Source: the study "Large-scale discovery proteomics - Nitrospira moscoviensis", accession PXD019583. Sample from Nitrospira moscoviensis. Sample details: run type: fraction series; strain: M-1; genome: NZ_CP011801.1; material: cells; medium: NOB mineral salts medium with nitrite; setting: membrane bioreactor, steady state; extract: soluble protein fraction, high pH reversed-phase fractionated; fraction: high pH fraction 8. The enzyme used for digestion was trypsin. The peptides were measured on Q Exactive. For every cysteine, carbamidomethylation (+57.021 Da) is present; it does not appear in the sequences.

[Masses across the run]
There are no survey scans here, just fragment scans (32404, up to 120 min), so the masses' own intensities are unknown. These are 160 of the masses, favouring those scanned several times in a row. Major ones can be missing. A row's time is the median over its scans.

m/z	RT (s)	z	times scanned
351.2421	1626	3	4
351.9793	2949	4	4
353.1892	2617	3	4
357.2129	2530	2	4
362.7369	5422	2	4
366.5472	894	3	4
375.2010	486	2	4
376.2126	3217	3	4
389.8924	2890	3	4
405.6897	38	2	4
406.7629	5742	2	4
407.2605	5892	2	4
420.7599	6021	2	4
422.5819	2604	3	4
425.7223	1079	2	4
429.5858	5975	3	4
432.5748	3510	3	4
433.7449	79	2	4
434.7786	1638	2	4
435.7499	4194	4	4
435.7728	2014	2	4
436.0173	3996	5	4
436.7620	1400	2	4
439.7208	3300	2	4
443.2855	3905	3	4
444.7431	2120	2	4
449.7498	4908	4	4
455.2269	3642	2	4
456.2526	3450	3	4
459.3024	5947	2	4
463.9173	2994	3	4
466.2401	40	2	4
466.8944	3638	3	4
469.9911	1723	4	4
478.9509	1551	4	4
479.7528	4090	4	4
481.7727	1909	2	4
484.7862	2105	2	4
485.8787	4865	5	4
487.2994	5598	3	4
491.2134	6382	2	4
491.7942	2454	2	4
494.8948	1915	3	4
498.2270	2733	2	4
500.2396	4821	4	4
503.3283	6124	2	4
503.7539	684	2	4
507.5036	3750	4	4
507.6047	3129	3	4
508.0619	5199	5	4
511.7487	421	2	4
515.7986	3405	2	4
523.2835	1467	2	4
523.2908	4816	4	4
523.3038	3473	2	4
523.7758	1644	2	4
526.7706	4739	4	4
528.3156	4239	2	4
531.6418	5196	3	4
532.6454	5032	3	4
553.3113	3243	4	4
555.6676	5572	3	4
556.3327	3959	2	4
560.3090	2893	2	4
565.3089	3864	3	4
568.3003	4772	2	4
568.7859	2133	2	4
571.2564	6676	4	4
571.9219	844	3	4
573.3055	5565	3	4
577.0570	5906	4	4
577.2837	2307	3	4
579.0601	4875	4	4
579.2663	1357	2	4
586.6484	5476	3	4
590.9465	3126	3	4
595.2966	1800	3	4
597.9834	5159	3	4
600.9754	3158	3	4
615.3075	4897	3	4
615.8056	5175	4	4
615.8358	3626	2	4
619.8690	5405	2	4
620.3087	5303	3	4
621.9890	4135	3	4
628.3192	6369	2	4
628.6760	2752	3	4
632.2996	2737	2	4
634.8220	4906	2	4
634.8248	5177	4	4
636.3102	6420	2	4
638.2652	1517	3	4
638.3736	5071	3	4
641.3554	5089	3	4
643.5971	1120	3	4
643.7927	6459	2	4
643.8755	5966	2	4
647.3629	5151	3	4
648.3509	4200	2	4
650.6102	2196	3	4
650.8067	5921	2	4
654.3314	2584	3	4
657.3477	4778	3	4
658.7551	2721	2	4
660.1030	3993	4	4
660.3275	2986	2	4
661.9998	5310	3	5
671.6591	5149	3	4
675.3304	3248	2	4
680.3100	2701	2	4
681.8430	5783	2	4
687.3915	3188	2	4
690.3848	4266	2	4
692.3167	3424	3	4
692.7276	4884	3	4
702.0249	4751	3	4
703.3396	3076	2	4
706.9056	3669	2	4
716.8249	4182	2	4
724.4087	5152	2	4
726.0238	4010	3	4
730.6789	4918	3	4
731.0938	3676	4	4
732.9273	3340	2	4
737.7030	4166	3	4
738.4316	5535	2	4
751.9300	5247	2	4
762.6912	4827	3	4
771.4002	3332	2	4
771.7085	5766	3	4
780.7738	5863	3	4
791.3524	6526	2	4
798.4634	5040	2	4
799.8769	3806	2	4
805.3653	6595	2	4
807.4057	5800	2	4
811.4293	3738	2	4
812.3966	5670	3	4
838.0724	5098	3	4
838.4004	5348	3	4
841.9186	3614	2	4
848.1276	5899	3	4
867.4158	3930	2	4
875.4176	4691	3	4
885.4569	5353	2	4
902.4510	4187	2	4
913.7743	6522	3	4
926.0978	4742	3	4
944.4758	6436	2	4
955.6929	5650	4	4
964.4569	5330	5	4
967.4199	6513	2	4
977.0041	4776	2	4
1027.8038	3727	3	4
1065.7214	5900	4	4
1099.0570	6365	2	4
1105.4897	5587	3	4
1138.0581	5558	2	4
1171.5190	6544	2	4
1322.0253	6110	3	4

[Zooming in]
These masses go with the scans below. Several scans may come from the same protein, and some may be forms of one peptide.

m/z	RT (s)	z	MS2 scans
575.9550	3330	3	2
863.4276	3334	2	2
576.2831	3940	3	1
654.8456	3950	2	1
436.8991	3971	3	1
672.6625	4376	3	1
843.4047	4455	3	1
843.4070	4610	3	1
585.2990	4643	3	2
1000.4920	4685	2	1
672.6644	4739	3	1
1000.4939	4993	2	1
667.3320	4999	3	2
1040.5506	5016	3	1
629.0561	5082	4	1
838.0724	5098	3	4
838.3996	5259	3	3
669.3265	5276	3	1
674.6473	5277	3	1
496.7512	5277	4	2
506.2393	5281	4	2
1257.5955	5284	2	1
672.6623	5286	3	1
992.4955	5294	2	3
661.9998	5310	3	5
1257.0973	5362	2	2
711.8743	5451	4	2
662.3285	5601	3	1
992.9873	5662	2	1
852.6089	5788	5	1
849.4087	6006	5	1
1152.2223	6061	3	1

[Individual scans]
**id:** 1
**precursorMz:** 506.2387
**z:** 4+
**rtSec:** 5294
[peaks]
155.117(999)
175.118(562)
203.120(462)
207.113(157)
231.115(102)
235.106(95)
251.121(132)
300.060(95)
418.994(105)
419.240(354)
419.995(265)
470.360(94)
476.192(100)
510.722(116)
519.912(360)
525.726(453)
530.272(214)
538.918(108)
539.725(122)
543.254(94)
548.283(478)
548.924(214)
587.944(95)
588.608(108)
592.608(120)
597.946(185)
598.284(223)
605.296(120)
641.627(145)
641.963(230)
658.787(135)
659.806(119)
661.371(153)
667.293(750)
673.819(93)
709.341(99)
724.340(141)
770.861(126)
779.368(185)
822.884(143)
Top hit: not identified

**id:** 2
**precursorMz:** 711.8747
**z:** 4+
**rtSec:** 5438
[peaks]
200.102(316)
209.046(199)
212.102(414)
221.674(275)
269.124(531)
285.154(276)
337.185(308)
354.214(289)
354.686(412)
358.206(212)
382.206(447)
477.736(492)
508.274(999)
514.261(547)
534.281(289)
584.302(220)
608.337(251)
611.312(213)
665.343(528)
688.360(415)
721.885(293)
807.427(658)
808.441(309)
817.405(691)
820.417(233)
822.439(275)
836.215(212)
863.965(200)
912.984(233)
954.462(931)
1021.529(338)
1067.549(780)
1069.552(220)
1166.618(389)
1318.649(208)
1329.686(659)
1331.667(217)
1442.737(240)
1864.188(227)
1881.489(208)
Top hit: AQGKEPPVVDPNGLIYVLHEEEAAIR - almost certain
Peak annotations: 200.102 -> b2 | 212.102 -> internal PN | 269.124 -> internal PNG | 285.154 -> internal NGL | 354.686 -> b7²⁺ | 382.206 -> internal PNGL | 477.736 -> y8²⁺ | 508.274 -> internal PPVVD | 514.261 -> b5 | 534.281 -> y9²⁺ | 611.312 -> b6 | 665.343 -> y11²⁺ | 688.360 -> y6 | 721.885 -> y12²⁺ | 807.427 -> b8 | 817.405 -> y7 | 863.965 -> y15²⁺ | 954.462 -> y8 | 1021.529 -> b10 | 1067.549 -> y9 | 1166.618 -> y10 | 1329.686 -> y11

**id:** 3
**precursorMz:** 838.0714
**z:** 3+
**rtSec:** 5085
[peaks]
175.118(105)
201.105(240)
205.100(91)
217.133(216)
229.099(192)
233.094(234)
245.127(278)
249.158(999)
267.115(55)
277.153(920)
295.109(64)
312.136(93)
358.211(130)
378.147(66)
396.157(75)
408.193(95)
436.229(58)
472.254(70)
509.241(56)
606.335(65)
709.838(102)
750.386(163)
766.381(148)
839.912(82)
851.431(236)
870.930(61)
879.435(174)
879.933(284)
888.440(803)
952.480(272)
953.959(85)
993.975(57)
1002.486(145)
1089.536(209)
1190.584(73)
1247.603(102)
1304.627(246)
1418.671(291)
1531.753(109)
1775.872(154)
Top hit: LYMTPMPFLNGGTHTTGSGLNFR - almost certain
Peak annotations: 175.118 -> y1 | 201.105 -> internal PM-CO | 205.100 -> internal MT-CO | 217.133 -> internal PF-CO | 229.099 -> internal PM | 233.094 -> internal MT | 245.127 -> internal PF | 249.158 -> a2 | 267.115 -> internal YM-CO | 277.153 -> b2 | 295.109 -> internal YM | 358.211 -> internal PFL | 378.147 -> internal YMT-H2O | 396.157 -> internal YMT | 408.193 -> b3 | 436.229 -> y3 | 472.254 -> internal PFLN | 509.241 -> b4 | 606.335 -> y5 | 709.838 -> y14²⁺ | 750.386 -> y7 | 766.381 -> y15²⁺ | 839.912 -> y16²⁺ | 851.431 -> y8 | 879.435 -> y17-H2O²⁺ | 879.933 -> y17-NH3²⁺ | 888.440 -> y17²⁺ | 952.480 -> y9 | 953.959 -> y18²⁺ | 993.975 -> y19-NH3²⁺ | 1002.486 -> y19²⁺ | 1089.536 -> y10 | 1190.584 -> y11 | 1247.603 -> y12 | 1304.627 -> y13 | 1418.671 -> y14 | 1531.753 -> y15 | 1775.872 -> y17

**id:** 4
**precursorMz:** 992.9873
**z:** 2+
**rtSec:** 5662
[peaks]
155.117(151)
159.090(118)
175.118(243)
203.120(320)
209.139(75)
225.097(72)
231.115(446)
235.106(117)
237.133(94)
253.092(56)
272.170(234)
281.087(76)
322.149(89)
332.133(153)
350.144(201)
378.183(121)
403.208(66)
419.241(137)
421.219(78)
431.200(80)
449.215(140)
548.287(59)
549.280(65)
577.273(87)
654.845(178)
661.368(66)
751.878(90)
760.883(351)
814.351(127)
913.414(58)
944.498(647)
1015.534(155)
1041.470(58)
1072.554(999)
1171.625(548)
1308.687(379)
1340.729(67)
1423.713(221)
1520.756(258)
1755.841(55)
Top hit: VMFSPN[Deamidated]HVGAPWLEMIR - almost certain
Peak annotations: 159.090 -> immonium W | 175.118 -> y1 | 203.120 -> a2 | 209.139 -> internal HV-CO | 225.097 -> internal N[Deamidated]H-CO | 231.115 -> b2 | 235.106 -> internal FS | 237.133 -> internal HV | 253.092 -> internal N[Deamidated]H | 350.144 -> internal PN[Deamidated]H | 378.183 -> b3 | 419.241 -> y3 | 449.215 -> internal PN[Deamidated]HV | 548.287 -> y4 | 577.273 -> internal PN[Deamidated]HVGA | 654.845 -> y11²⁺ | 661.368 -> y5 | 751.878 -> y13-H2O²⁺ | 760.883 -> y13²⁺ | 814.351 -> b7 | 913.414 -> b8 | 944.498 -> y7 | 1015.534 -> y8 | 1041.470 -> b10 | 1072.554 -> y9 | 1171.625 -> y10 | 1308.687 -> y11 | 1423.713 -> y12 | 1520.756 -> y13

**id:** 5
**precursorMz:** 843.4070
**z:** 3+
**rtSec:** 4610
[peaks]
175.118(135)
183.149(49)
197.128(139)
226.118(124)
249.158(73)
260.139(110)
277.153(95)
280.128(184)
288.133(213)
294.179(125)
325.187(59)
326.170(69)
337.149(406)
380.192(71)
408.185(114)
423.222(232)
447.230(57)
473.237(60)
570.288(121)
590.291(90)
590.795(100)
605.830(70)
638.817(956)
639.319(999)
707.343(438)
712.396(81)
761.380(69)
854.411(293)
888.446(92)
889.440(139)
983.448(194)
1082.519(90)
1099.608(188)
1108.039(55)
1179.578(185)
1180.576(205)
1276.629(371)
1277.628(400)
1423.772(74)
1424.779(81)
Top hit: LYMTPM[Oxidation]PFLNGGTHTTGSGLNFR - less likely; alternatively LYM[Oxidation]TPMPFLNGGTHTTGSGLNFR - less likely
These differ only in where the modification sits.
Peak annotations, taking the likeliest candidate: 175.118 -> y1 | 249.158 -> a2 | 277.153 -> b2 | 888.446 -> y17²⁺

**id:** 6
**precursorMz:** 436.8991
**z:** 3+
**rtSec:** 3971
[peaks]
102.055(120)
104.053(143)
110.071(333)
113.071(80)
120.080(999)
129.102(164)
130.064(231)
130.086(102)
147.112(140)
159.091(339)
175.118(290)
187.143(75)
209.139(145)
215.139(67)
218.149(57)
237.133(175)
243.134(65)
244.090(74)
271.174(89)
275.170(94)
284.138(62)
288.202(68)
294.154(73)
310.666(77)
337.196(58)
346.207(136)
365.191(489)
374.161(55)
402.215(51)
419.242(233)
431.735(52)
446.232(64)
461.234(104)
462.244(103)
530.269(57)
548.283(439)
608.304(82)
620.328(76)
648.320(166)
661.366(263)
Compared with scan 4, this peptide measures about 676.28 Da lighter. The peaks in common include that scan's y1, y3, y4 and y5. Moved by the same mass: that scan's b8 to 237.133 (b2 here), b10 to 365.191 (b4 here).
Top hit: HVGAPWLEMIR - almost certain
Peak annotations: 102.055 -> immonium E | 104.053 -> immonium M | 110.071 -> immonium H | 159.091 -> immonium W | 175.118 -> y1 | 209.139 -> a2 | 215.139 -> internal LE-CO | 237.133 -> b2 | 243.134 -> internal LE | 271.174 -> y2-NH3 | 284.138 -> internal PW | 288.202 -> y2 | 294.154 -> b3 | 337.196 -> a4 | 365.191 -> b4 | 402.215 -> y3-NH3 | 419.242 -> y3 | 462.244 -> b5 | 530.269 -> y4-H2O | 548.283 -> y4 | 620.328 -> a6 | 648.320 -> b6 | 661.366 -> y5

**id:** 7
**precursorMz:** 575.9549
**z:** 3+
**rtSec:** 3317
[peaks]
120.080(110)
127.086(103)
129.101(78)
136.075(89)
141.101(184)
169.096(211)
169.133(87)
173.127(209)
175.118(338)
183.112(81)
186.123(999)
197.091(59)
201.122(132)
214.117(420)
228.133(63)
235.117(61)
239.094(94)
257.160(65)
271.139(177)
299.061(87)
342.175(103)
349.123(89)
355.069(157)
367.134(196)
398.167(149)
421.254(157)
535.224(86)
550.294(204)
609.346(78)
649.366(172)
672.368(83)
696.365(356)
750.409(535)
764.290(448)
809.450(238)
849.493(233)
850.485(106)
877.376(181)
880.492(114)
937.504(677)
Top hit: NDHPANDIVTVEFVR - almost certain
Peak annotations: 120.080 -> immonium F | 175.118 -> y1 | 257.160 -> y2-NH3 | 349.123 -> b3-H2O | 367.134 -> b3 | 398.167 -> internal PAND | 421.254 -> y3 | 535.224 -> b5 | 550.294 -> y4 | 649.366 -> y5 | 750.409 -> y6 | 764.290 -> b7 | 877.376 -> b8
Probable co-eluting peptide: NVGAISAYLSR, 2+, precursor 575.81. Ions: 214.117 -> b2 | 271.139 -> b3 | 342.175 -> b4 | 696.365 -> y6 | 809.450 -> y7 | 937.504 -> y9

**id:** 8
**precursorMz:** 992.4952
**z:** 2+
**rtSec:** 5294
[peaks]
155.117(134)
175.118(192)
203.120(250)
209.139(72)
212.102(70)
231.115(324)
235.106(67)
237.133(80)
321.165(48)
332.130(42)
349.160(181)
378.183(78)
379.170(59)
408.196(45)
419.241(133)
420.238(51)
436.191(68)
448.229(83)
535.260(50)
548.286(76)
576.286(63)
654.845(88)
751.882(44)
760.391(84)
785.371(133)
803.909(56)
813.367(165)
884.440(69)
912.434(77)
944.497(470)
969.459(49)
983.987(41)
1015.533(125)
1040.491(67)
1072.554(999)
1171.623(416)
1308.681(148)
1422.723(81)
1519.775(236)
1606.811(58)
Relative to scan 4, the neutral mass is about 0.98 Da lighter. The peaks in common include scan 4's y3, y4, y7, y8, y9, y10, y11 and y11²⁺. Shifted by that mass: that scan's b7 to 813.367, b8 to 912.434, b10 to 1040.491, y12 to 1422.723, y13 to 1519.775.
Top hit: VMFSPNHVGAPWLEMIR - almost certain
Peak annotations: 175.118 -> y1 | 203.120 -> a2 | 209.139 -> internal HV-CO | 212.102 -> internal PN | 231.115 -> b2 | 235.106 -> internal FS | 237.133 -> internal HV | 349.160 -> internal PNH | 378.183 -> b3 | 408.196 -> internal NHVG | 419.241 -> y3 | 436.191 -> internal SPNH | 448.229 -> internal PNHV | 548.286 -> y4 | 576.286 -> internal PNHVGA | 654.845 -> y11²⁺ | 751.882 -> y13-NH3²⁺ | 760.391 -> y13²⁺ | 785.371 -> a7 | 803.909 -> y14²⁺ | 813.367 -> b7 | 884.440 -> a8 | 912.434 -> b8 | 944.497 -> y7 | 969.459 -> b9 | 983.987 -> precursor-NH3²⁺ | 1015.533 -> y8 | 1040.491 -> b10 | 1072.554 -> y9 | 1171.623 -> y10 | 1308.681 -> y11 | 1422.723 -> y12 | 1519.775 -> y13 | 1606.811 -> y14

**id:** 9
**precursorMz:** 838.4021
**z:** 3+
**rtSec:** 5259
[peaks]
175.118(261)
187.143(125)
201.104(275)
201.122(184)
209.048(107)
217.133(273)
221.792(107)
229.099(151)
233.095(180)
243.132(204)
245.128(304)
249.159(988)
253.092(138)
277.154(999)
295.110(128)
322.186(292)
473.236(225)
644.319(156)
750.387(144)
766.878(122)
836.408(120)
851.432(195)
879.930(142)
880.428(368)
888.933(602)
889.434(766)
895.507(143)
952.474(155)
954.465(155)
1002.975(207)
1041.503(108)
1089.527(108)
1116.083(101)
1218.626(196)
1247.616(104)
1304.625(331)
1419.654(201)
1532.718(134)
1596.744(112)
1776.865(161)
Against scan 3, this peptide measures about 0.99 Da heavier. Shared peaks include that scan's b2, y1, y7, y8, y9, y10, y12 and y13. Moved by the same mass, divided by the ion's charge: scan 3's y14 to 1419.654, y15 to 1532.718, y15²⁺ to 766.878, y17 to 1776.865, y17²⁺ to 888.933.
Top hit: LYMTPMPFLN[Deamidated]GGTHTTGSGLNFR - almost certain
Peak annotations: 175.118 -> y1 | 201.104 -> internal PM-CO | 217.133 -> internal PF-CO | 229.099 -> internal PM | 233.095 -> internal MT | 245.128 -> internal PF | 249.159 -> a2 | 277.154 -> b2 | 295.110 -> internal YM | 322.186 -> y2 | 473.236 -> internal PFLN[Deamidated] | 750.387 -> y7 | 766.878 -> y15²⁺ | 851.432 -> y8 | 879.930 -> y17-H2O²⁺ | 880.428 -> y17-NH3²⁺ | 888.933 -> y17²⁺ | 889.434 -> y17²⁺ 13C | 952.474 -> y9 | 954.465 -> y18²⁺ | 1002.975 -> y19²⁺ | 1089.527 -> y10 | 1247.616 -> y12 | 1304.625 -> y13 | 1419.654 -> y14 | 1532.718 -> y15 | 1776.865 -> y17

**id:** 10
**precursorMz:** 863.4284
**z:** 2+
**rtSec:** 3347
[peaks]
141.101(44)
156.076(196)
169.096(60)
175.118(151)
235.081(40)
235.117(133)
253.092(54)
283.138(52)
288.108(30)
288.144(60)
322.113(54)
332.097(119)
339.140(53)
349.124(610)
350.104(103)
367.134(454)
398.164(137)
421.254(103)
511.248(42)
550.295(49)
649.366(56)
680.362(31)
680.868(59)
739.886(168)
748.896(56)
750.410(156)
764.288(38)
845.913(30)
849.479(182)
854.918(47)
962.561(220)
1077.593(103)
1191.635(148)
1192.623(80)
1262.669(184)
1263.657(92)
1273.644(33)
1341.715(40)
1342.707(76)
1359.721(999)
The same neutral mass as scan 7, at another charge and at about the same time. Shared peaks include scan 7's b3, b7, y1, y3, y4, y5 and y6.
Top hit: NDHPANDIVTVEFVR - almost certain
Peak annotations: 141.101 -> internal PA-CO | 169.096 -> internal PA | 175.118 -> y1 | 235.117 -> internal HP | 253.092 -> internal DH | 283.138 -> internal PAN | 339.140 -> a3 | 349.124 -> b3-H2O | 350.104 -> b3-NH3 | 367.134 -> b3 | 398.164 -> internal PAND | 421.254 -> y3 | 511.248 -> internal PANDI | 550.295 -> y4 | 649.366 -> y5 | 680.362 -> y12²⁺ | 739.886 -> y13-H2O²⁺ | 748.896 -> y13²⁺ | 750.410 -> y6 | 764.288 -> b7 | 849.479 -> y7 | 854.918 -> precursor-NH3²⁺ | 962.561 -> y8 | 1077.593 -> y9 | 1191.635 -> y10 | 1262.669 -> y11 | 1341.715 -> y12-H2O | 1342.707 -> y12-NH3 | 1359.721 -> y12

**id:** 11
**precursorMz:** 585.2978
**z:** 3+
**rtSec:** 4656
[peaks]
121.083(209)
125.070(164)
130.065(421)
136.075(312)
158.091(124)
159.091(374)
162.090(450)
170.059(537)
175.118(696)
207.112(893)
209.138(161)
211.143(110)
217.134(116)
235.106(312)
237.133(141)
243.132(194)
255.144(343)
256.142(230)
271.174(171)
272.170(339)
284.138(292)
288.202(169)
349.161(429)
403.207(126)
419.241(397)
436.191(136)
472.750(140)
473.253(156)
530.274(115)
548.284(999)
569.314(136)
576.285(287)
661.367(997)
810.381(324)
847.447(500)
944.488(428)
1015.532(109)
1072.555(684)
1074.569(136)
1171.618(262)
Compared with scan 8, this peptide measures about 230.10 Da lighter. The peaks in common include scan 8's y1, y3, y4, y7, y8, y9 and y10. Shifted by that mass: that scan's b10 to 810.381 (b8 here).
Top hit: FSPNHVGAPWLEMIR - almost certain
Peak annotations: 158.091 -> y1-NH3 | 159.091 -> immonium W | 175.118 -> y1 | 207.112 -> a2 | 209.138 -> internal HV-CO | 235.106 -> b2 | 237.133 -> internal HV | 243.132 -> internal LE | 256.142 -> internal PW-CO | 271.174 -> y2-NH3 | 284.138 -> internal PW | 288.202 -> y2 | 349.161 -> internal PNH | 419.241 -> y3 | 436.191 -> internal SPNH | 472.750 -> y7²⁺ | 473.253 -> y7²⁺ 13C | 530.274 -> y4-H2O | 548.284 -> y4 | 576.285 -> internal PNHVGA | 661.367 -> y5 | 810.381 -> b8 | 847.447 -> y6 | 944.488 -> y7 | 1015.532 -> y8 | 1072.555 -> y9 | 1171.618 -> y10

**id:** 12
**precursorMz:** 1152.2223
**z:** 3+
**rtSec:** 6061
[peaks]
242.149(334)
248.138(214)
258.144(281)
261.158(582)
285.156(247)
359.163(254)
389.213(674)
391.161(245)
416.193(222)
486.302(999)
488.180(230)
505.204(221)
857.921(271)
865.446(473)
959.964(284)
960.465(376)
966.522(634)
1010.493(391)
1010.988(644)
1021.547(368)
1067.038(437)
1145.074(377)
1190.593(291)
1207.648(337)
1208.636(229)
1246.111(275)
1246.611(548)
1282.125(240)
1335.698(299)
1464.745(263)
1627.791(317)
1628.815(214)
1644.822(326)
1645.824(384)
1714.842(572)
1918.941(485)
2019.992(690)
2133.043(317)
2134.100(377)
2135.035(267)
Top hit: FLQFDNQASDGVITGFSYEQSVRPFTMLEK - highly likely
Peak annotations: 242.149 -> internal LQ | 258.144 -> y2-H2O | 261.158 -> b2 | 389.213 -> b3 | 391.161 -> internal QFD | 505.204 -> internal QFDN | 857.921 -> y14²⁺ | 865.446 -> y7 | 959.964 -> y16²⁺ | 960.465 -> y16²⁺ 13C | 1010.493 -> y17²⁺ | 1010.988 -> y17²⁺ 13C | 1021.547 -> y8 | 1067.038 -> y18²⁺ | 1145.074 -> y20²⁺ | 1207.648 -> y10 | 1246.111 -> y22²⁺ | 1246.611 -> y22²⁺ 13C | 1335.698 -> y11 | 1464.745 -> y12 | 1627.791 -> y13 | 1714.842 -> y14 | 1918.941 -> y16 | 2019.992 -> y17 | 2133.043 -> y18

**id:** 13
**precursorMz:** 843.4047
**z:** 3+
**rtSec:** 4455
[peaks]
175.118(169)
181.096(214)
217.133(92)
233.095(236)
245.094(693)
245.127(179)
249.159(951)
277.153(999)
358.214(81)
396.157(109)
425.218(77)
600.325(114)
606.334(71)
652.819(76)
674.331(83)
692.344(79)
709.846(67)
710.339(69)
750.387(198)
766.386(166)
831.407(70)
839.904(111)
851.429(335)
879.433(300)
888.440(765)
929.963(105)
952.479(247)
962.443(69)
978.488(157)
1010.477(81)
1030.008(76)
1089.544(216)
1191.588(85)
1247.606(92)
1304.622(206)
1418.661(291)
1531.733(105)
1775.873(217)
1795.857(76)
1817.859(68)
Compared with scan 3, this peptide measures about 16.00 Da heavier. Recurring here: that scan's y13, y14, y14²⁺, y15, y15²⁺, y16²⁺, y17 and y17²⁺. Shifted by that mass, divided by the ion's charge: scan 3's y19²⁺ to 1010.477.
Top hit: LYMTPM[Oxidation]PFLNGGTHTTGSGLNFR - highly likely; alternatively LYM[Oxidation]TPMPFLNGGTHTTGSGLNFR - less likely
These differ only in where the modification sits.
Peak annotations, taking the likeliest candidate: 175.118 -> y1 | 217.133 -> internal PF-CO | 233.095 -> internal MT | 245.094 -> internal PM[Oxidation] | 245.127 -> internal PF | 249.159 -> a2 | 277.153 -> b2 | 358.214 -> internal PFL | 396.157 -> internal YMT | 606.334 -> y5 | 652.819 -> y13²⁺ | 709.846 -> y14²⁺ | 750.387 -> y7 | 766.386 -> y15²⁺ | 831.407 -> y16-NH3²⁺ | 839.904 -> y16²⁺ | 851.429 -> y8 | 879.433 -> y17-H2O²⁺ | 888.440 -> y17²⁺ | 952.479 -> y9 | 978.488 -> y19-CH4SO²⁺ | 1010.477 -> y19²⁺ | 1089.544 -> y10 | 1247.606 -> y12 | 1304.622 -> y13 | 1418.661 -> y14 | 1531.733 -> y15 | 1775.873 -> y17 | 1817.859 -> b17-H2O

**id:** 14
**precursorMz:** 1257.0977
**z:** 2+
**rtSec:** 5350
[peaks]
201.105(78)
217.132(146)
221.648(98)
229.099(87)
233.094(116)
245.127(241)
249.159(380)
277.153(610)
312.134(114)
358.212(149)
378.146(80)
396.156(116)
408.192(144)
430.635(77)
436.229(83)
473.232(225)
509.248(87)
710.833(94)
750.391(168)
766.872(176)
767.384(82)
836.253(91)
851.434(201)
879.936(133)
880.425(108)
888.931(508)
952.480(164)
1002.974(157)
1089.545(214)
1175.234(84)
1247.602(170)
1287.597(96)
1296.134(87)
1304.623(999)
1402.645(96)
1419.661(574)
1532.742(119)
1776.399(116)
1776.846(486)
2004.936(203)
Same neutral mass as scan 9, at another charge, but 2 min later. Shared peaks include scan 9's y12, y13, y14, y15, y15²⁺, y17, y17²⁺ and y19²⁺.
Top hit: LYMTPMPFLN[Deamidated]GGTHTTGSGLNFR - almost certain
Peak annotations: 201.105 -> internal PM-CO | 217.132 -> internal PF-CO | 229.099 -> internal PM | 233.094 -> internal MT | 245.127 -> internal PF | 249.159 -> a2 | 277.153 -> b2 | 358.212 -> internal PFL | 378.146 -> internal YMT-H2O | 396.156 -> internal YMT | 408.192 -> b3 | 436.229 -> y3 | 509.248 -> b4 | 750.391 -> y7 | 766.872 -> y15²⁺ | 851.434 -> y8 | 879.936 -> y17-H2O²⁺ | 880.425 -> y17-NH3²⁺ | 888.931 -> y17²⁺ | 952.480 -> y9 | 1002.974 -> y19²⁺ | 1089.545 -> y10 | 1247.602 -> y12 | 1287.597 -> y13-NH3 | 1304.623 -> y13 | 1402.645 -> y14-NH3 | 1419.661 -> y14 | 1532.742 -> y15 | 1776.846 -> y17 | 2004.936 -> y19

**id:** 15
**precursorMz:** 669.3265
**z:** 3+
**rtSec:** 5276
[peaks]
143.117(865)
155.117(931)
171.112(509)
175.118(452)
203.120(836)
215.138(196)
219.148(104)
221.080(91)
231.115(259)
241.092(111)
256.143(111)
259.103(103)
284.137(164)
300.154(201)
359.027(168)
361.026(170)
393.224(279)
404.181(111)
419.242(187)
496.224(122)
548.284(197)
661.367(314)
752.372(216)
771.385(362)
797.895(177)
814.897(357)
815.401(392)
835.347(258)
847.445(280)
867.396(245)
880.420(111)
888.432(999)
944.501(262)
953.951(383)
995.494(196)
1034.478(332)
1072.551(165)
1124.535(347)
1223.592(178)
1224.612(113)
Top hit: none found

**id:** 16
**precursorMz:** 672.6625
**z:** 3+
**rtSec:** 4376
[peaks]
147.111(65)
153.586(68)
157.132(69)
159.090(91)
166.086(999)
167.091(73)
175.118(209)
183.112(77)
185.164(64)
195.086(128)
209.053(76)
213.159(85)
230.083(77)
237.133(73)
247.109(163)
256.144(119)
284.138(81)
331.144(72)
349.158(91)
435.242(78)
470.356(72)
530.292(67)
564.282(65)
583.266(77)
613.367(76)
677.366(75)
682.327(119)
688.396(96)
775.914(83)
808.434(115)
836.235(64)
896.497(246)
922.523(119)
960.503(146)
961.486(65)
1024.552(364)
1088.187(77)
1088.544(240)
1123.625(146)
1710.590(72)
Top hit: VM[Oxidation]FSPNHVGAPWLEM[Oxidation]IR - highly likely
Peak annotations: 159.090 -> immonium W | 175.118 -> y1 | 183.112 -> b2-CH4SO | 247.109 -> b2 | 435.242 -> y3 | 564.282 -> y4 | 613.367 -> y5-CH4SO | 677.366 -> y5 | 896.497 -> y7-CH4SO | 960.503 -> y7 | 1088.544 -> y9 | 1123.625 -> y10-CH4SO

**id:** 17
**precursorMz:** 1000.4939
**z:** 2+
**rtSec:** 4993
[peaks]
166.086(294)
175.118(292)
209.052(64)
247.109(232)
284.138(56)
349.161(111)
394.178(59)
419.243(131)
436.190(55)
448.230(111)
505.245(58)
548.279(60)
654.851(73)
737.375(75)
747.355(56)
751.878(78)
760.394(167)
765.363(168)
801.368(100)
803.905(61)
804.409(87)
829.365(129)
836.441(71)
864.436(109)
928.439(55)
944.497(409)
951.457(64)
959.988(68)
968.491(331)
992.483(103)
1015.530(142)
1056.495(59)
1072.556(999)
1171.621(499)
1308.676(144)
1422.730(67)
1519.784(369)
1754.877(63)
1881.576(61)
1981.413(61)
Against scan 16, the neutral mass is about 15.99 Da lighter. The peaks in common include scan 16's b2 and y1. Moved by the same mass: that scan's y3 to 419.243, y4 to 548.279, y7 to 944.497, y9 to 1072.556.
Top hit: VM[Oxidation]FSPNHVGAPWLEMIR - almost certain
Peak annotations: 175.118 -> y1 | 247.109 -> b2 | 284.138 -> internal PW | 349.161 -> internal PNH | 394.178 -> b3 | 419.243 -> y3 | 436.190 -> internal SPNH | 448.230 -> internal PNHV | 548.279 -> y4 | 654.851 -> y11²⁺ | 751.878 -> y13-NH3²⁺ | 760.394 -> y13²⁺ | 765.363 -> b7-CH4SO | 801.368 -> a7 | 803.905 -> y14²⁺ | 804.409 -> y14²⁺ 13C | 829.365 -> b7 | 864.436 -> b8-CH4SO | 928.439 -> b8 | 944.497 -> y7 | 968.491 -> precursor-CH4SO²⁺ | 1015.530 -> y8 | 1056.495 -> b10 | 1072.556 -> y9 | 1171.621 -> y10 | 1308.676 -> y11 | 1422.730 -> y12 | 1519.784 -> y13

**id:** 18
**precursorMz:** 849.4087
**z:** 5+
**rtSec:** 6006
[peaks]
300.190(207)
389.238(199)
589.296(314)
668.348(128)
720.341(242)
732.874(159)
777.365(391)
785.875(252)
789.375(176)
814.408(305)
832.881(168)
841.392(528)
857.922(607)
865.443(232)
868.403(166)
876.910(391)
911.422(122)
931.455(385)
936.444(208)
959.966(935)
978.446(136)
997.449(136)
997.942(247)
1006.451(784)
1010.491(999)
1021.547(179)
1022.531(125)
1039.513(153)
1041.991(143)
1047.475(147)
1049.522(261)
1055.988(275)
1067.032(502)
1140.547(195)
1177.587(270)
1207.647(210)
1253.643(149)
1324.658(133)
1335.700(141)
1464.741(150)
Compared with scan 12, the neutral mass is about 788.36 Da heavier. The peaks in common include scan 12's y8, y10, y11, y12, y14²⁺, y16²⁺, y17²⁺ and y18²⁺. Shifted by that mass: that scan's b2 to 1049.522 (b8 here), b3 to 1177.587 (b9 here).
Top hit: INTHWHFLQFDNQASDGVITGFSYEQSVRPFTMLEK - almost certain
Peak annotations: 389.238 -> y3 | 589.296 -> b9²⁺ | 668.348 -> y11²⁺ | 720.341 -> b11²⁺ | 732.874 -> y12²⁺ | 777.365 -> b12²⁺ | 789.375 -> b6 | 814.408 -> y13²⁺ | 832.881 -> b13-NH3²⁺ | 841.392 -> b13²⁺ | 857.922 -> y14²⁺ | 865.443 -> y7 | 868.403 -> b14-NH3²⁺ | 876.910 -> b14²⁺ | 911.422 -> b15-H2O²⁺ | 931.455 -> y15²⁺ | 936.444 -> b7 | 959.966 -> y16²⁺ | 997.449 -> b17-H2O²⁺ | 997.942 -> b17-NH3²⁺ | 1006.451 -> b17²⁺ | 1010.491 -> y17²⁺ | 1021.547 -> y8 | 1047.475 -> b18-NH3²⁺ | 1049.522 -> b8 | 1055.988 -> b18²⁺ | 1067.032 -> y18²⁺ | 1177.587 -> b9 | 1207.647 -> y10 | 1324.658 -> b10 | 1335.700 -> y11 | 1464.741 -> y12

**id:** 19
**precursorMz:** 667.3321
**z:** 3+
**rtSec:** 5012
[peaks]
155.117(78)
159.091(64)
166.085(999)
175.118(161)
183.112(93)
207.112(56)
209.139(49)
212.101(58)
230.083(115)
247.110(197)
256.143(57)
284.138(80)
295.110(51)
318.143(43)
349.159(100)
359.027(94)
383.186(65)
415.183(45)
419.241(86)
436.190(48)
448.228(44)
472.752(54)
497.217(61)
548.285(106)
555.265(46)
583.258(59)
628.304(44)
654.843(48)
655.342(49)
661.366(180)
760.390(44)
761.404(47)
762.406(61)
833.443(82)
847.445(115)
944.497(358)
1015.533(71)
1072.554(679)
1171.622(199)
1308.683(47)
Same neutral mass as scan 17, in a different charge state and at about the same time. Recurring here: scan 17's y4, y7, y8, y9, y10, y11, y11²⁺ and y13²⁺.
Top hit: VM[Oxidation]FSPNHVGAPWLEMIR - almost certain
Peak annotations: 159.091 -> immonium W | 175.118 -> y1 | 183.112 -> b2-CH4SO | 212.101 -> internal PN | 247.110 -> b2 | 256.143 -> internal PW-CO | 284.138 -> internal PW | 295.110 -> internal M[Oxidation]F | 349.159 -> internal PNH | 415.183 -> b7²⁺ | 419.241 -> y3 | 436.190 -> internal SPNH | 448.228 -> internal PNHV | 472.752 -> y7²⁺ | 548.285 -> y4 | 628.304 -> b6-CH4SO | 654.843 -> y11²⁺ | 655.342 -> y11²⁺ 13C | 661.366 -> y5 | 760.390 -> y13²⁺ | 847.445 -> y6 | 944.497 -> y7 | 1015.533 -> y8 | 1072.554 -> y9 | 1171.622 -> y10 | 1308.683 -> y11

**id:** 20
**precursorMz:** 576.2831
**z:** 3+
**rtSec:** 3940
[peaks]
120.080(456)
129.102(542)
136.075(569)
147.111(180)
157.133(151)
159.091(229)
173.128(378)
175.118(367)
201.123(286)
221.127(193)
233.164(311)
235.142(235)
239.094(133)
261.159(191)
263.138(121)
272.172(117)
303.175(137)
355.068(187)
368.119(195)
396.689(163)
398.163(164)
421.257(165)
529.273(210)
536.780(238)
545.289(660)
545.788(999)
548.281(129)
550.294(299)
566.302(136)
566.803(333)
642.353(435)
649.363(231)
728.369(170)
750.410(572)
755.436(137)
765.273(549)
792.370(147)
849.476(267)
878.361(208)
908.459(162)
Against scan 7, this peptide measures about 0.98 Da heavier. The peaks in common include scan 7's y1, y3, y4, y5 and y6. Moved by the same mass: scan 7's b3 to 368.119, b7 to 765.273, b8 to 878.361.
Top hit: N[Deamidated]DHPANDIVTVEFVR - highly likely
Peak annotations: 120.080 -> immonium F | 175.118 -> y1 | 368.119 -> b3 | 398.163 -> internal PAND | 421.257 -> y3 | 550.294 -> y4 | 649.363 -> y5 | 750.410 -> y6 | 765.273 -> b7 | 849.476 -> y7 | 878.361 -> b8

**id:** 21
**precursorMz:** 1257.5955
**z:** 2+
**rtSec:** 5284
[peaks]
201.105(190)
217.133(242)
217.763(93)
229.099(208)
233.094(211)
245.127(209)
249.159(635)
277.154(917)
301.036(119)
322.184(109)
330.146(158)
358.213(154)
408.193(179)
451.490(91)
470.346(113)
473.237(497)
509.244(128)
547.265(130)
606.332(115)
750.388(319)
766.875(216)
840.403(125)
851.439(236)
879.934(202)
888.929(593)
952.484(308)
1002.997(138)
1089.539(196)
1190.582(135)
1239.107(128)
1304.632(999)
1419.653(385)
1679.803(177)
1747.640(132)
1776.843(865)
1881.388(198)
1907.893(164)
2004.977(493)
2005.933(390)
Top hit: LYMTPMPFLN[Deamidated]GGTHTTGSGLNFR with an M+1 precursor - highly likely
Peak annotations: 201.105 -> internal PM-CO | 217.133 -> internal PF-CO | 229.099 -> internal PM | 233.094 -> internal MT | 245.127 -> internal PF | 249.159 -> a2 | 277.154 -> b2 | 322.184 -> y2 | 330.146 -> internal MTP | 358.213 -> internal PFL | 408.193 -> b3 | 473.237 -> internal PFLN[Deamidated] | 509.244 -> b4 | 606.332 -> y5 | 750.388 -> y7 | 766.875 -> y15²⁺ | 840.403 -> y16²⁺ | 851.439 -> y8 | 879.934 -> y17-H2O²⁺ | 888.929 -> y17²⁺ | 952.484 -> y9 | 1002.997 -> y19²⁺ | 1089.539 -> y10 | 1190.582 -> y11 | 1304.632 -> y13 | 1419.653 -> y14 | 1679.803 -> y16 | 1776.843 -> y17 | 1907.893 -> b18 | 2004.977 -> y19

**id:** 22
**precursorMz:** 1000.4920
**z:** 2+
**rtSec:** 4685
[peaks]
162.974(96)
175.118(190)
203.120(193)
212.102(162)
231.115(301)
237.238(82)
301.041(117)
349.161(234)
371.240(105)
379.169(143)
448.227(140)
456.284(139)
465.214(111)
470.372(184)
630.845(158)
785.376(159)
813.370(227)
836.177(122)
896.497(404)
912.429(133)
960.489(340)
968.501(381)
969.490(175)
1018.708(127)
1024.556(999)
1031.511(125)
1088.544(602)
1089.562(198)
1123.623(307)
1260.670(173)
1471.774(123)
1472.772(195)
Against scan 16, the neutral mass is about 16.00 Da lighter. Shared peaks include that scan's y1, y7 and y9. Shifted by that mass: scan 16's b2 to 231.115.
Top hit: VMFSPNHVGAPWLEM[Oxidation]IR - highly likely
Peak annotations: 175.118 -> y1 | 203.120 -> a2 | 231.115 -> b2 | 349.161 -> internal PNH | 371.240 -> y3-CH4SO | 448.227 -> internal PNHV | 465.214 -> b4 | 785.376 -> a7 | 813.370 -> b7 | 896.497 -> y7-CH4SO | 912.429 -> b8 | 960.489 -> y7 | 1024.556 -> y9-CH4SO | 1031.511 -> y8 | 1088.544 -> y9 | 1123.623 -> y10-CH4SO | 1260.670 -> y11-CH4SO | 1471.774 -> y13-CH4SO | 1472.772 -> y13-CH4SO 13C

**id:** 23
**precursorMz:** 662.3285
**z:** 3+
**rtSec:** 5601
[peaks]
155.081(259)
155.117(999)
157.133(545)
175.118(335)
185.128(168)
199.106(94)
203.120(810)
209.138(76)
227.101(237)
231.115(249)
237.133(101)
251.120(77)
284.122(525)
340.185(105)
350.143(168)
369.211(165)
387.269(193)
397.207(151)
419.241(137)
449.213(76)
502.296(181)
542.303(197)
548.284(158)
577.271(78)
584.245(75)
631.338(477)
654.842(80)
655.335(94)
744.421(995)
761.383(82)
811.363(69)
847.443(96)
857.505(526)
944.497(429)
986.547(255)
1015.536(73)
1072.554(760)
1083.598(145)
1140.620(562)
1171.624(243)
Same neutral mass as scan 4, in a different charge state. Recurring here: scan 4's y1, y3, y4, y7, y8, y9, y10 and y11²⁺.
Top hit: VMFSPN[Deamidated]HVGAPWLEMIR - highly likely
Peak annotations: 175.118 -> y1 | 203.120 -> a2 | 231.115 -> b2 | 350.143 -> internal PN[Deamidated]H | 419.241 -> y3 | 449.213 -> internal PN[Deamidated]HV | 548.284 -> y4 | 577.271 -> internal PN[Deamidated]HVGA | 654.842 -> y11²⁺ | 847.443 -> y6 | 944.497 -> y7 | 1015.536 -> y8 | 1072.554 -> y9 | 1171.624 -> y10

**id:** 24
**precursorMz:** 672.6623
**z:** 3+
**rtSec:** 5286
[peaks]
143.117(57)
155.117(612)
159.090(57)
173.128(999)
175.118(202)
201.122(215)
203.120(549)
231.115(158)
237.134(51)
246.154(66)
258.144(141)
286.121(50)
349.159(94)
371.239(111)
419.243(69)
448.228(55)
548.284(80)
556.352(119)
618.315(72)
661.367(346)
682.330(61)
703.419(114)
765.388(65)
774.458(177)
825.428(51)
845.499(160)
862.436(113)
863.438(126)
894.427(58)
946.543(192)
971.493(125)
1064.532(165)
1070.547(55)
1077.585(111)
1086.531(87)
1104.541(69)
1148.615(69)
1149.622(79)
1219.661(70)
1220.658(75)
Top hit: VMFSPNHVGAPW[Dioxidation]LEMIR - less likely
Peak annotations: 159.090 -> immonium W | 175.118 -> y1 | 203.120 -> a2 | 231.115 -> b2 | 349.159 -> internal PNH | 419.243 -> y3 | 448.228 -> internal PNHV | 548.284 -> y4 | 661.367 -> y5 | 894.427 -> b8-H2O | 1086.531 -> y9-H2O | 1104.541 -> y9

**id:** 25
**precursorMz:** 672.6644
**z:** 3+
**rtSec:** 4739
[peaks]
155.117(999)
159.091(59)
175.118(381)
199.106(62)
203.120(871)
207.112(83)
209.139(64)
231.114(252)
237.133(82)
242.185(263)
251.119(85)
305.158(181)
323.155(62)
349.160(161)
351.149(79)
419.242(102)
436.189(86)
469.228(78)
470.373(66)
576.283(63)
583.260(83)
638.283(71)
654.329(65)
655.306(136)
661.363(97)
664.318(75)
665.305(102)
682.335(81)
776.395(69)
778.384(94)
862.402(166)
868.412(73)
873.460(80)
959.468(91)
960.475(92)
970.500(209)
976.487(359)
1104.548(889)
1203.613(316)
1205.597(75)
Relative to scan 8, this peptide measures about 32.00 Da heavier. Shared peaks include scan 8's b2, y1 and y3. Shifted by that mass, divided by the ion's charge: scan 8's y7 to 976.487, y9 to 1104.548, y10 to 1203.613, y13²⁺ to 776.395.
Top hit: VMFSPNHVGAPW[Dioxidation]LEMIR - highly likely
Peak annotations: 159.091 -> immonium W | 175.118 -> y1 | 203.120 -> a2 | 209.139 -> internal HV-CO | 231.114 -> b2 | 237.133 -> internal HV | 349.160 -> internal PNH | 419.242 -> y3 | 436.189 -> internal SPNH | 576.283 -> internal PNHVGA | 661.363 -> y5 | 776.395 -> y13²⁺ | 862.402 -> y6-NH3 | 959.468 -> y7-NH3 | 960.475 -> y7-NH3 13C | 976.487 -> y7 | 1104.548 -> y9 | 1203.613 -> y10

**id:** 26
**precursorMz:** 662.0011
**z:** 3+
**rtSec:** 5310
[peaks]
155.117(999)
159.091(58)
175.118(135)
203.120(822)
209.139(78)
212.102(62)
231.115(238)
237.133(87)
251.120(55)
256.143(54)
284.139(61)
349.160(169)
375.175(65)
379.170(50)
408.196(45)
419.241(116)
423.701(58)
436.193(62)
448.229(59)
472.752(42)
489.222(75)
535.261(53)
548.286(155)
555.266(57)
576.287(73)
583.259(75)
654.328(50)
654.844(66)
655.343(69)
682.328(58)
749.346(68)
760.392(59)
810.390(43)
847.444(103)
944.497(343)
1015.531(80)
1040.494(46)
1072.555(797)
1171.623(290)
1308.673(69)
Same neutral mass as scan 8, at another charge and at about the same time. The peaks in common include that scan's y4, y7, y8, y9, y10, y11, y11²⁺ and y13²⁺.
Top hit: VMFSPNHVGAPWLEMIR - almost certain
Peak annotations: 159.091 -> immonium W | 175.118 -> y1 | 203.120 -> a2 | 209.139 -> internal HV-CO | 212.102 -> internal PN | 231.115 -> b2 | 237.133 -> internal HV | 256.143 -> internal PW-CO | 284.139 -> internal PW | 349.160 -> internal PNH | 408.196 -> internal NHVG | 419.241 -> y3 | 436.193 -> internal SPNH | 448.229 -> internal PNHV | 472.752 -> y7²⁺ | 548.286 -> y4 | 576.287 -> internal PNHVGA | 654.844 -> y11²⁺ | 655.343 -> y11²⁺ 13C | 760.392 -> y13²⁺ | 847.444 -> y6 | 944.497 -> y7 | 1015.531 -> y8 | 1040.494 -> b10 | 1072.555 -> y9 | 1171.623 -> y10 | 1308.673 -> y11

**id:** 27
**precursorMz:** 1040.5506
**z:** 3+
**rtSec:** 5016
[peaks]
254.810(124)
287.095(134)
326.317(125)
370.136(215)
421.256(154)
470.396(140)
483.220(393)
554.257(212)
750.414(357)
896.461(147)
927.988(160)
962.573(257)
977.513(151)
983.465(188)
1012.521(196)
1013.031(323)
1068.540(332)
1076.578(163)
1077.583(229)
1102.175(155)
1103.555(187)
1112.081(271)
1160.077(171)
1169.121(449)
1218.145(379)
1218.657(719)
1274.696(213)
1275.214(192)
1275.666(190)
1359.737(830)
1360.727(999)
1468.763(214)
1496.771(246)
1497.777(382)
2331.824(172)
Top hit: AINGNTIVLAQGLKNDHPAN[Deamidated]DIVTVEFVR - about even; alternatively AINGNTIVLAQGLKN[Deamidated]DHPANDIVTVEFVR - less likely; alternatively AIN[Deamidated]GNTIVLAQGLKNDHPANDIVTVEFVR - less likely
These differ only in where the modification sits.
Peak annotations, taking the likeliest candidate: 421.256 -> y3 | 554.257 -> b6-NH3 | 750.414 -> y6 | 927.988 -> y16²⁺ | 962.573 -> y8 | 1013.031 -> y18²⁺ | 1068.540 -> y19-NH3²⁺ | 1077.583 -> y9 | 1103.555 -> y20-H2O²⁺ | 1169.121 -> y21²⁺ | 1218.657 -> y22²⁺ | 1275.214 -> y23²⁺ | 1360.727 -> y12 | 1497.777 -> y13

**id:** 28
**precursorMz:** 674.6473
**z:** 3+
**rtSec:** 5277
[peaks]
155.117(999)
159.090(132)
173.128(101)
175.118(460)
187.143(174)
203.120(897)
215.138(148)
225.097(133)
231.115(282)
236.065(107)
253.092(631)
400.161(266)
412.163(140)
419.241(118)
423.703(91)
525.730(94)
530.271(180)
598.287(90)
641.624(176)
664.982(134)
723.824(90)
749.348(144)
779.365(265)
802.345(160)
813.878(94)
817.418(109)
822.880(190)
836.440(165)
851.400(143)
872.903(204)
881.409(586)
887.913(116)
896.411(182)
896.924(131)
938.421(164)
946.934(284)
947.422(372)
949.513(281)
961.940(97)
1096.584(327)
Top hit: VMFSPNHVGAPWLEMIR and a calcium ion in place of two protons (+37.947 Da), position not fixed by the fragments - about even
Peak annotations: 159.090 -> immonium W | 175.118 -> y1 | 203.120 -> a2 | 231.115 -> b2 | 419.241 -> y3 | 641.624 -> y16³⁺ | 779.365 -> y13²⁺ | 802.345 -> b14²⁺ | 813.878 -> y14-H2O²⁺ | 822.880 -> y14²⁺ | 896.411 -> y15²⁺ | 961.940 -> y16²⁺

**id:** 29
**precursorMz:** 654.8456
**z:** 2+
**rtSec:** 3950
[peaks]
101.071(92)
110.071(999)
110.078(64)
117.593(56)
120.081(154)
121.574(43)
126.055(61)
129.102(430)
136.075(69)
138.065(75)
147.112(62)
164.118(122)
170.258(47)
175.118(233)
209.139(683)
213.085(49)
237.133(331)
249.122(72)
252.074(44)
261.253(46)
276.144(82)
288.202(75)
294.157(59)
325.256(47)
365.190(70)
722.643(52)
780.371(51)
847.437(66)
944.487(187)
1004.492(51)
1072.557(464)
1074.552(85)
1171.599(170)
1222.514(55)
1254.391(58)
Same neutral mass as scan 6, at another charge and at about the same time. The peaks in common include scan 6's b2, b3, b4, y1 and y2.
Top hit: HVGAPWLEMIR - almost certain
Peak annotations: 110.071 -> immonium H | 175.118 -> y1 | 209.139 -> a2 | 237.133 -> b2 | 276.144 -> b3-H2O | 288.202 -> y2 | 294.157 -> b3 | 365.190 -> b4 | 847.437 -> y6 | 944.487 -> y7 | 1072.557 -> y9

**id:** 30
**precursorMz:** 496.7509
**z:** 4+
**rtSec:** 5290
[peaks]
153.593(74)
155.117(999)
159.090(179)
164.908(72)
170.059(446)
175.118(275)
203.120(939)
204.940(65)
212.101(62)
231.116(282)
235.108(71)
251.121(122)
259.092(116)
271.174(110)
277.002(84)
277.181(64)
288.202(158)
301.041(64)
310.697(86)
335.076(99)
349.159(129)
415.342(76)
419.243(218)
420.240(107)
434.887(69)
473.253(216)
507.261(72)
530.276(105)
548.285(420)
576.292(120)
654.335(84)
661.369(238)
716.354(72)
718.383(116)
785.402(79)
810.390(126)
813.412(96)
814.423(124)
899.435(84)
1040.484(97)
Same neutral mass as scan 8, at another charge and at about the same time. Shared peaks include that scan's b2, b10, y1, y3 and y4.
Top hit: VMFSPNHVGAPWLEMIR - almost certain
Peak annotations: 159.090 -> immonium W | 175.118 -> y1 | 203.120 -> a2 | 212.101 -> internal PN | 231.116 -> b2 | 235.108 -> internal FS | 271.174 -> y2-NH3 | 288.202 -> y2 | 349.159 -> internal PNH | 419.243 -> y3 | 507.261 -> y13³⁺ | 530.276 -> y4-H2O | 548.285 -> y4 | 661.369 -> y5 | 1040.484 -> b10

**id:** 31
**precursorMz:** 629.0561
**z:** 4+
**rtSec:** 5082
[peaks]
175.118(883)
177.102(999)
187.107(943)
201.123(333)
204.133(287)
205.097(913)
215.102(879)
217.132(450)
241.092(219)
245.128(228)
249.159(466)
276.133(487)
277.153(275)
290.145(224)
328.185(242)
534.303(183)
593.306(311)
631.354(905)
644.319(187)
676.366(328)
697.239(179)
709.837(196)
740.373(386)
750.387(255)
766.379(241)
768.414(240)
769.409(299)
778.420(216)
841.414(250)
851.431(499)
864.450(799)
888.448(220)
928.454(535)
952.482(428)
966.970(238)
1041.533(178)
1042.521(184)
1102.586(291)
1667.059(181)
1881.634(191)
Top hit: LYMTPMPFLNGGTHTTGSGLNFR with an M+1 precursor - highly likely
Peak annotations: 175.118 -> y1 | 249.159 -> a2 | 277.153 -> b2 | 709.837 -> y14²⁺ | 750.387 -> y7 | 766.379 -> y15²⁺ | 851.431 -> y8 | 888.448 -> y17²⁺ | 952.482 -> y9

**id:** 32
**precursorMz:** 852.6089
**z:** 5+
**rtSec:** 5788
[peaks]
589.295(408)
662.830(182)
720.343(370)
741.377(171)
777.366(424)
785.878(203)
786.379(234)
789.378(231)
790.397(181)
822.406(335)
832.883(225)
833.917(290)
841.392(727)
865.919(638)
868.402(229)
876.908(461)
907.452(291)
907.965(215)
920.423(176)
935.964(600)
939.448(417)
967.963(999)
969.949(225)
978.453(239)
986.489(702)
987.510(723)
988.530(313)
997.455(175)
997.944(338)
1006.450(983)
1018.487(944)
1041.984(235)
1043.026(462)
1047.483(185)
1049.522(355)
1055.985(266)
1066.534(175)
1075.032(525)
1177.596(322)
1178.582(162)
Relative to scan 18, this peptide measures about 16.00 Da heavier. Shared peaks include that scan's b9, b9²⁺, b11²⁺, b12²⁺, b13²⁺, b14²⁺, b17²⁺ and b18²⁺. Shifted by that mass, divided by the ion's charge: scan 18's y13²⁺ to 822.406, y14²⁺ to 865.919, y15²⁺ to 939.448, y16²⁺ to 967.963, y17²⁺ to 1018.487.
Top hit: INTHWHFLQFDNQASDGVITGFSYEQSVRPFTM[Oxidation]LEK - highly likely
Peak annotations: 589.295 -> b9²⁺ | 662.830 -> b10²⁺ | 720.343 -> b11²⁺ | 777.366 -> b12²⁺ | 789.378 -> b6 | 822.406 -> y13²⁺ | 832.883 -> b13-NH3²⁺ | 833.917 -> y14-CH4SO²⁺ | 841.392 -> b13²⁺ | 865.919 -> y14²⁺ | 868.402 -> b14-NH3²⁺ | 876.908 -> b14²⁺ | 907.452 -> y15-CH4SO²⁺ | 920.423 -> b15²⁺ | 935.964 -> y16-CH4SO²⁺ | 939.448 -> y15²⁺ | 967.963 -> y16²⁺ | 986.489 -> y17-CH4SO²⁺ | 997.455 -> b17-H2O²⁺ | 997.944 -> b17-NH3²⁺ | 1006.450 -> b17²⁺ | 1018.487 -> y17²⁺ | 1043.026 -> y18-CH4SO²⁺ | 1047.483 -> b18-NH3²⁺ | 1049.522 -> b8 | 1055.985 -> b18²⁺ | 1075.032 -> y18²⁺ | 1177.596 -> b9

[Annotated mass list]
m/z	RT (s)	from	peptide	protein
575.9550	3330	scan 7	NDHPANDIVTVEFVR	Plastocyanin-like domain-containing protein (A0A0K2GHG0)
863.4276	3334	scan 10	NDHPANDIVTVEFVR	Plastocyanin-like domain-containing protein (A0A0K2GHG0)
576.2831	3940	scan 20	N[Deamidated]DHPANDIVTVEFVR	Plastocyanin-like domain-containing protein (A0A0K2GHG0)
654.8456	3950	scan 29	HVGAPWLEMIR	Plastocyanin-like domain-containing protein (A0A0K2GHG0)
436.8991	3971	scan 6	HVGAPWLEMIR	Plastocyanin-like domain-containing protein (A0A0K2GHG0)
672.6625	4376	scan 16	VM[Oxidation]FSPNHVGAPWLEM[Oxidation]IR	Plastocyanin-like domain-containing protein (A0A0K2GHG0)
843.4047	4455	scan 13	LYMTPM[Oxidation]PFLNGGTHTTGSGLNFR (site uncertain)	Plastocyanin-like domain-containing protein (A0A0K2GHG0)
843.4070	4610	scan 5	LYMTPM[Oxidation]PFLNGGTHTTGSGLNFR (only a guess)	Plastocyanin-like domain-containing protein (A0A0K2GHG0), if the peptide is right
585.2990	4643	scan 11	FSPNHVGAPWLEMIR	Plastocyanin-like domain-containing protein (A0A0K2GHG0)
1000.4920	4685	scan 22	VMFSPNHVGAPWLEM[Oxidation]IR	Plastocyanin-like domain-containing protein (A0A0K2GHG0)
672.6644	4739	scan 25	VMFSPNHVGAPW[Dioxidation]LEMIR	Plastocyanin-like domain-containing protein (A0A0K2GHG0)
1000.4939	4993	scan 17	VM[Oxidation]FSPNHVGAPWLEMIR	Plastocyanin-like domain-containing protein (A0A0K2GHG0)
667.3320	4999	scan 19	VM[Oxidation]FSPNHVGAPWLEMIR	Plastocyanin-like domain-containing protein (A0A0K2GHG0)
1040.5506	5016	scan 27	AINGNTIVLAQGLKNDHPAN[Deamidated]DIVTVEFVR (only a guess)	Plastocyanin-like domain-containing protein (A0A0K2GHG0), if the peptide is right
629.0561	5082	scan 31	LYMTPMPFLNGGTHTTGSGLNFR with an M+1 precursor	Plastocyanin-like domain-containing protein (A0A0K2GHG0)
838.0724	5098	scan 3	LYMTPMPFLNGGTHTTGSGLNFR	Plastocyanin-like domain-containing protein (A0A0K2GHG0)
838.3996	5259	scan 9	LYMTPMPFLN[Deamidated]GGTHTTGSGLNFR	Plastocyanin-like domain-containing protein (A0A0K2GHG0)
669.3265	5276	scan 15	unassigned	-
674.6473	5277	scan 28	VMFSPNHVGAPWLEMIR with a calcium ion in place of two protons (+37.947 Da); the site is not settled (only a guess)	Plastocyanin-like domain-containing protein (A0A0K2GHG0), if the peptide is right
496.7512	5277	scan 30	VMFSPNHVGAPWLEMIR	Plastocyanin-like domain-containing protein (A0A0K2GHG0)
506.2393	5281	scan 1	unassigned	-
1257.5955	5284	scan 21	LYMTPMPFLN[Deamidated]GGTHTTGSGLNFR with an M+1 precursor	Plastocyanin-like domain-containing protein (A0A0K2GHG0)
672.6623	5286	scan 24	VMFSPNHVGAPW[Dioxidation]LEMIR (only a guess)	Plastocyanin-like domain-containing protein (A0A0K2GHG0), if the peptide is right
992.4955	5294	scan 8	VMFSPNHVGAPWLEMIR	Plastocyanin-like domain-containing protein (A0A0K2GHG0)
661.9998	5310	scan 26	VMFSPNHVGAPWLEMIR	Plastocyanin-like domain-containing protein (A0A0K2GHG0)
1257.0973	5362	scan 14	LYMTPMPFLN[Deamidated]GGTHTTGSGLNFR	Plastocyanin-like domain-containing protein (A0A0K2GHG0)
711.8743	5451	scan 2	AQGKEPPVVDPNGLIYVLHEEEAAIR	Plastocyanin-like domain-containing protein (A0A0K2GHG0)
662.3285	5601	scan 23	VMFSPN[Deamidated]HVGAPWLEMIR	Plastocyanin-like domain-containing protein (A0A0K2GHG0)
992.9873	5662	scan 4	VMFSPN[Deamidated]HVGAPWLEMIR	Plastocyanin-like domain-containing protein (A0A0K2GHG0)
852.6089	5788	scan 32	INTHWHFLQFDNQASDGVITGFSYEQSVRPFTM[Oxidation]LEK	Plastocyanin-like domain-containing protein (A0A0K2GHG0)
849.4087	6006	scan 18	INTHWHFLQFDNQASDGVITGFSYEQSVRPFTMLEK	Plastocyanin-like domain-containing protein (A0A0K2GHG0)
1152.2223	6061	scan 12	FLQFDNQASDGVITGFSYEQSVRPFTMLEK	Plastocyanin-like domain-containing protein (A0A0K2GHG0)

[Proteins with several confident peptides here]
- Scans 2, 3, 4, 6, 7, 8, 9, 10, 11, 12, 13, 14, 16, 17, 18, 19, 20, 21, 22, 23, 25, 26, 29, 30, 31 and 32: 8 peptides of Plastocyanin-like domain-containing protein (NITMOv2_3660, A0A0K2GHG0). These scans cover residues 686-702, 748-773, 813-848, 918-932 and 1050-1072 of its 1614 residues. Scans 5, 24, 27 and 28 may belong here too.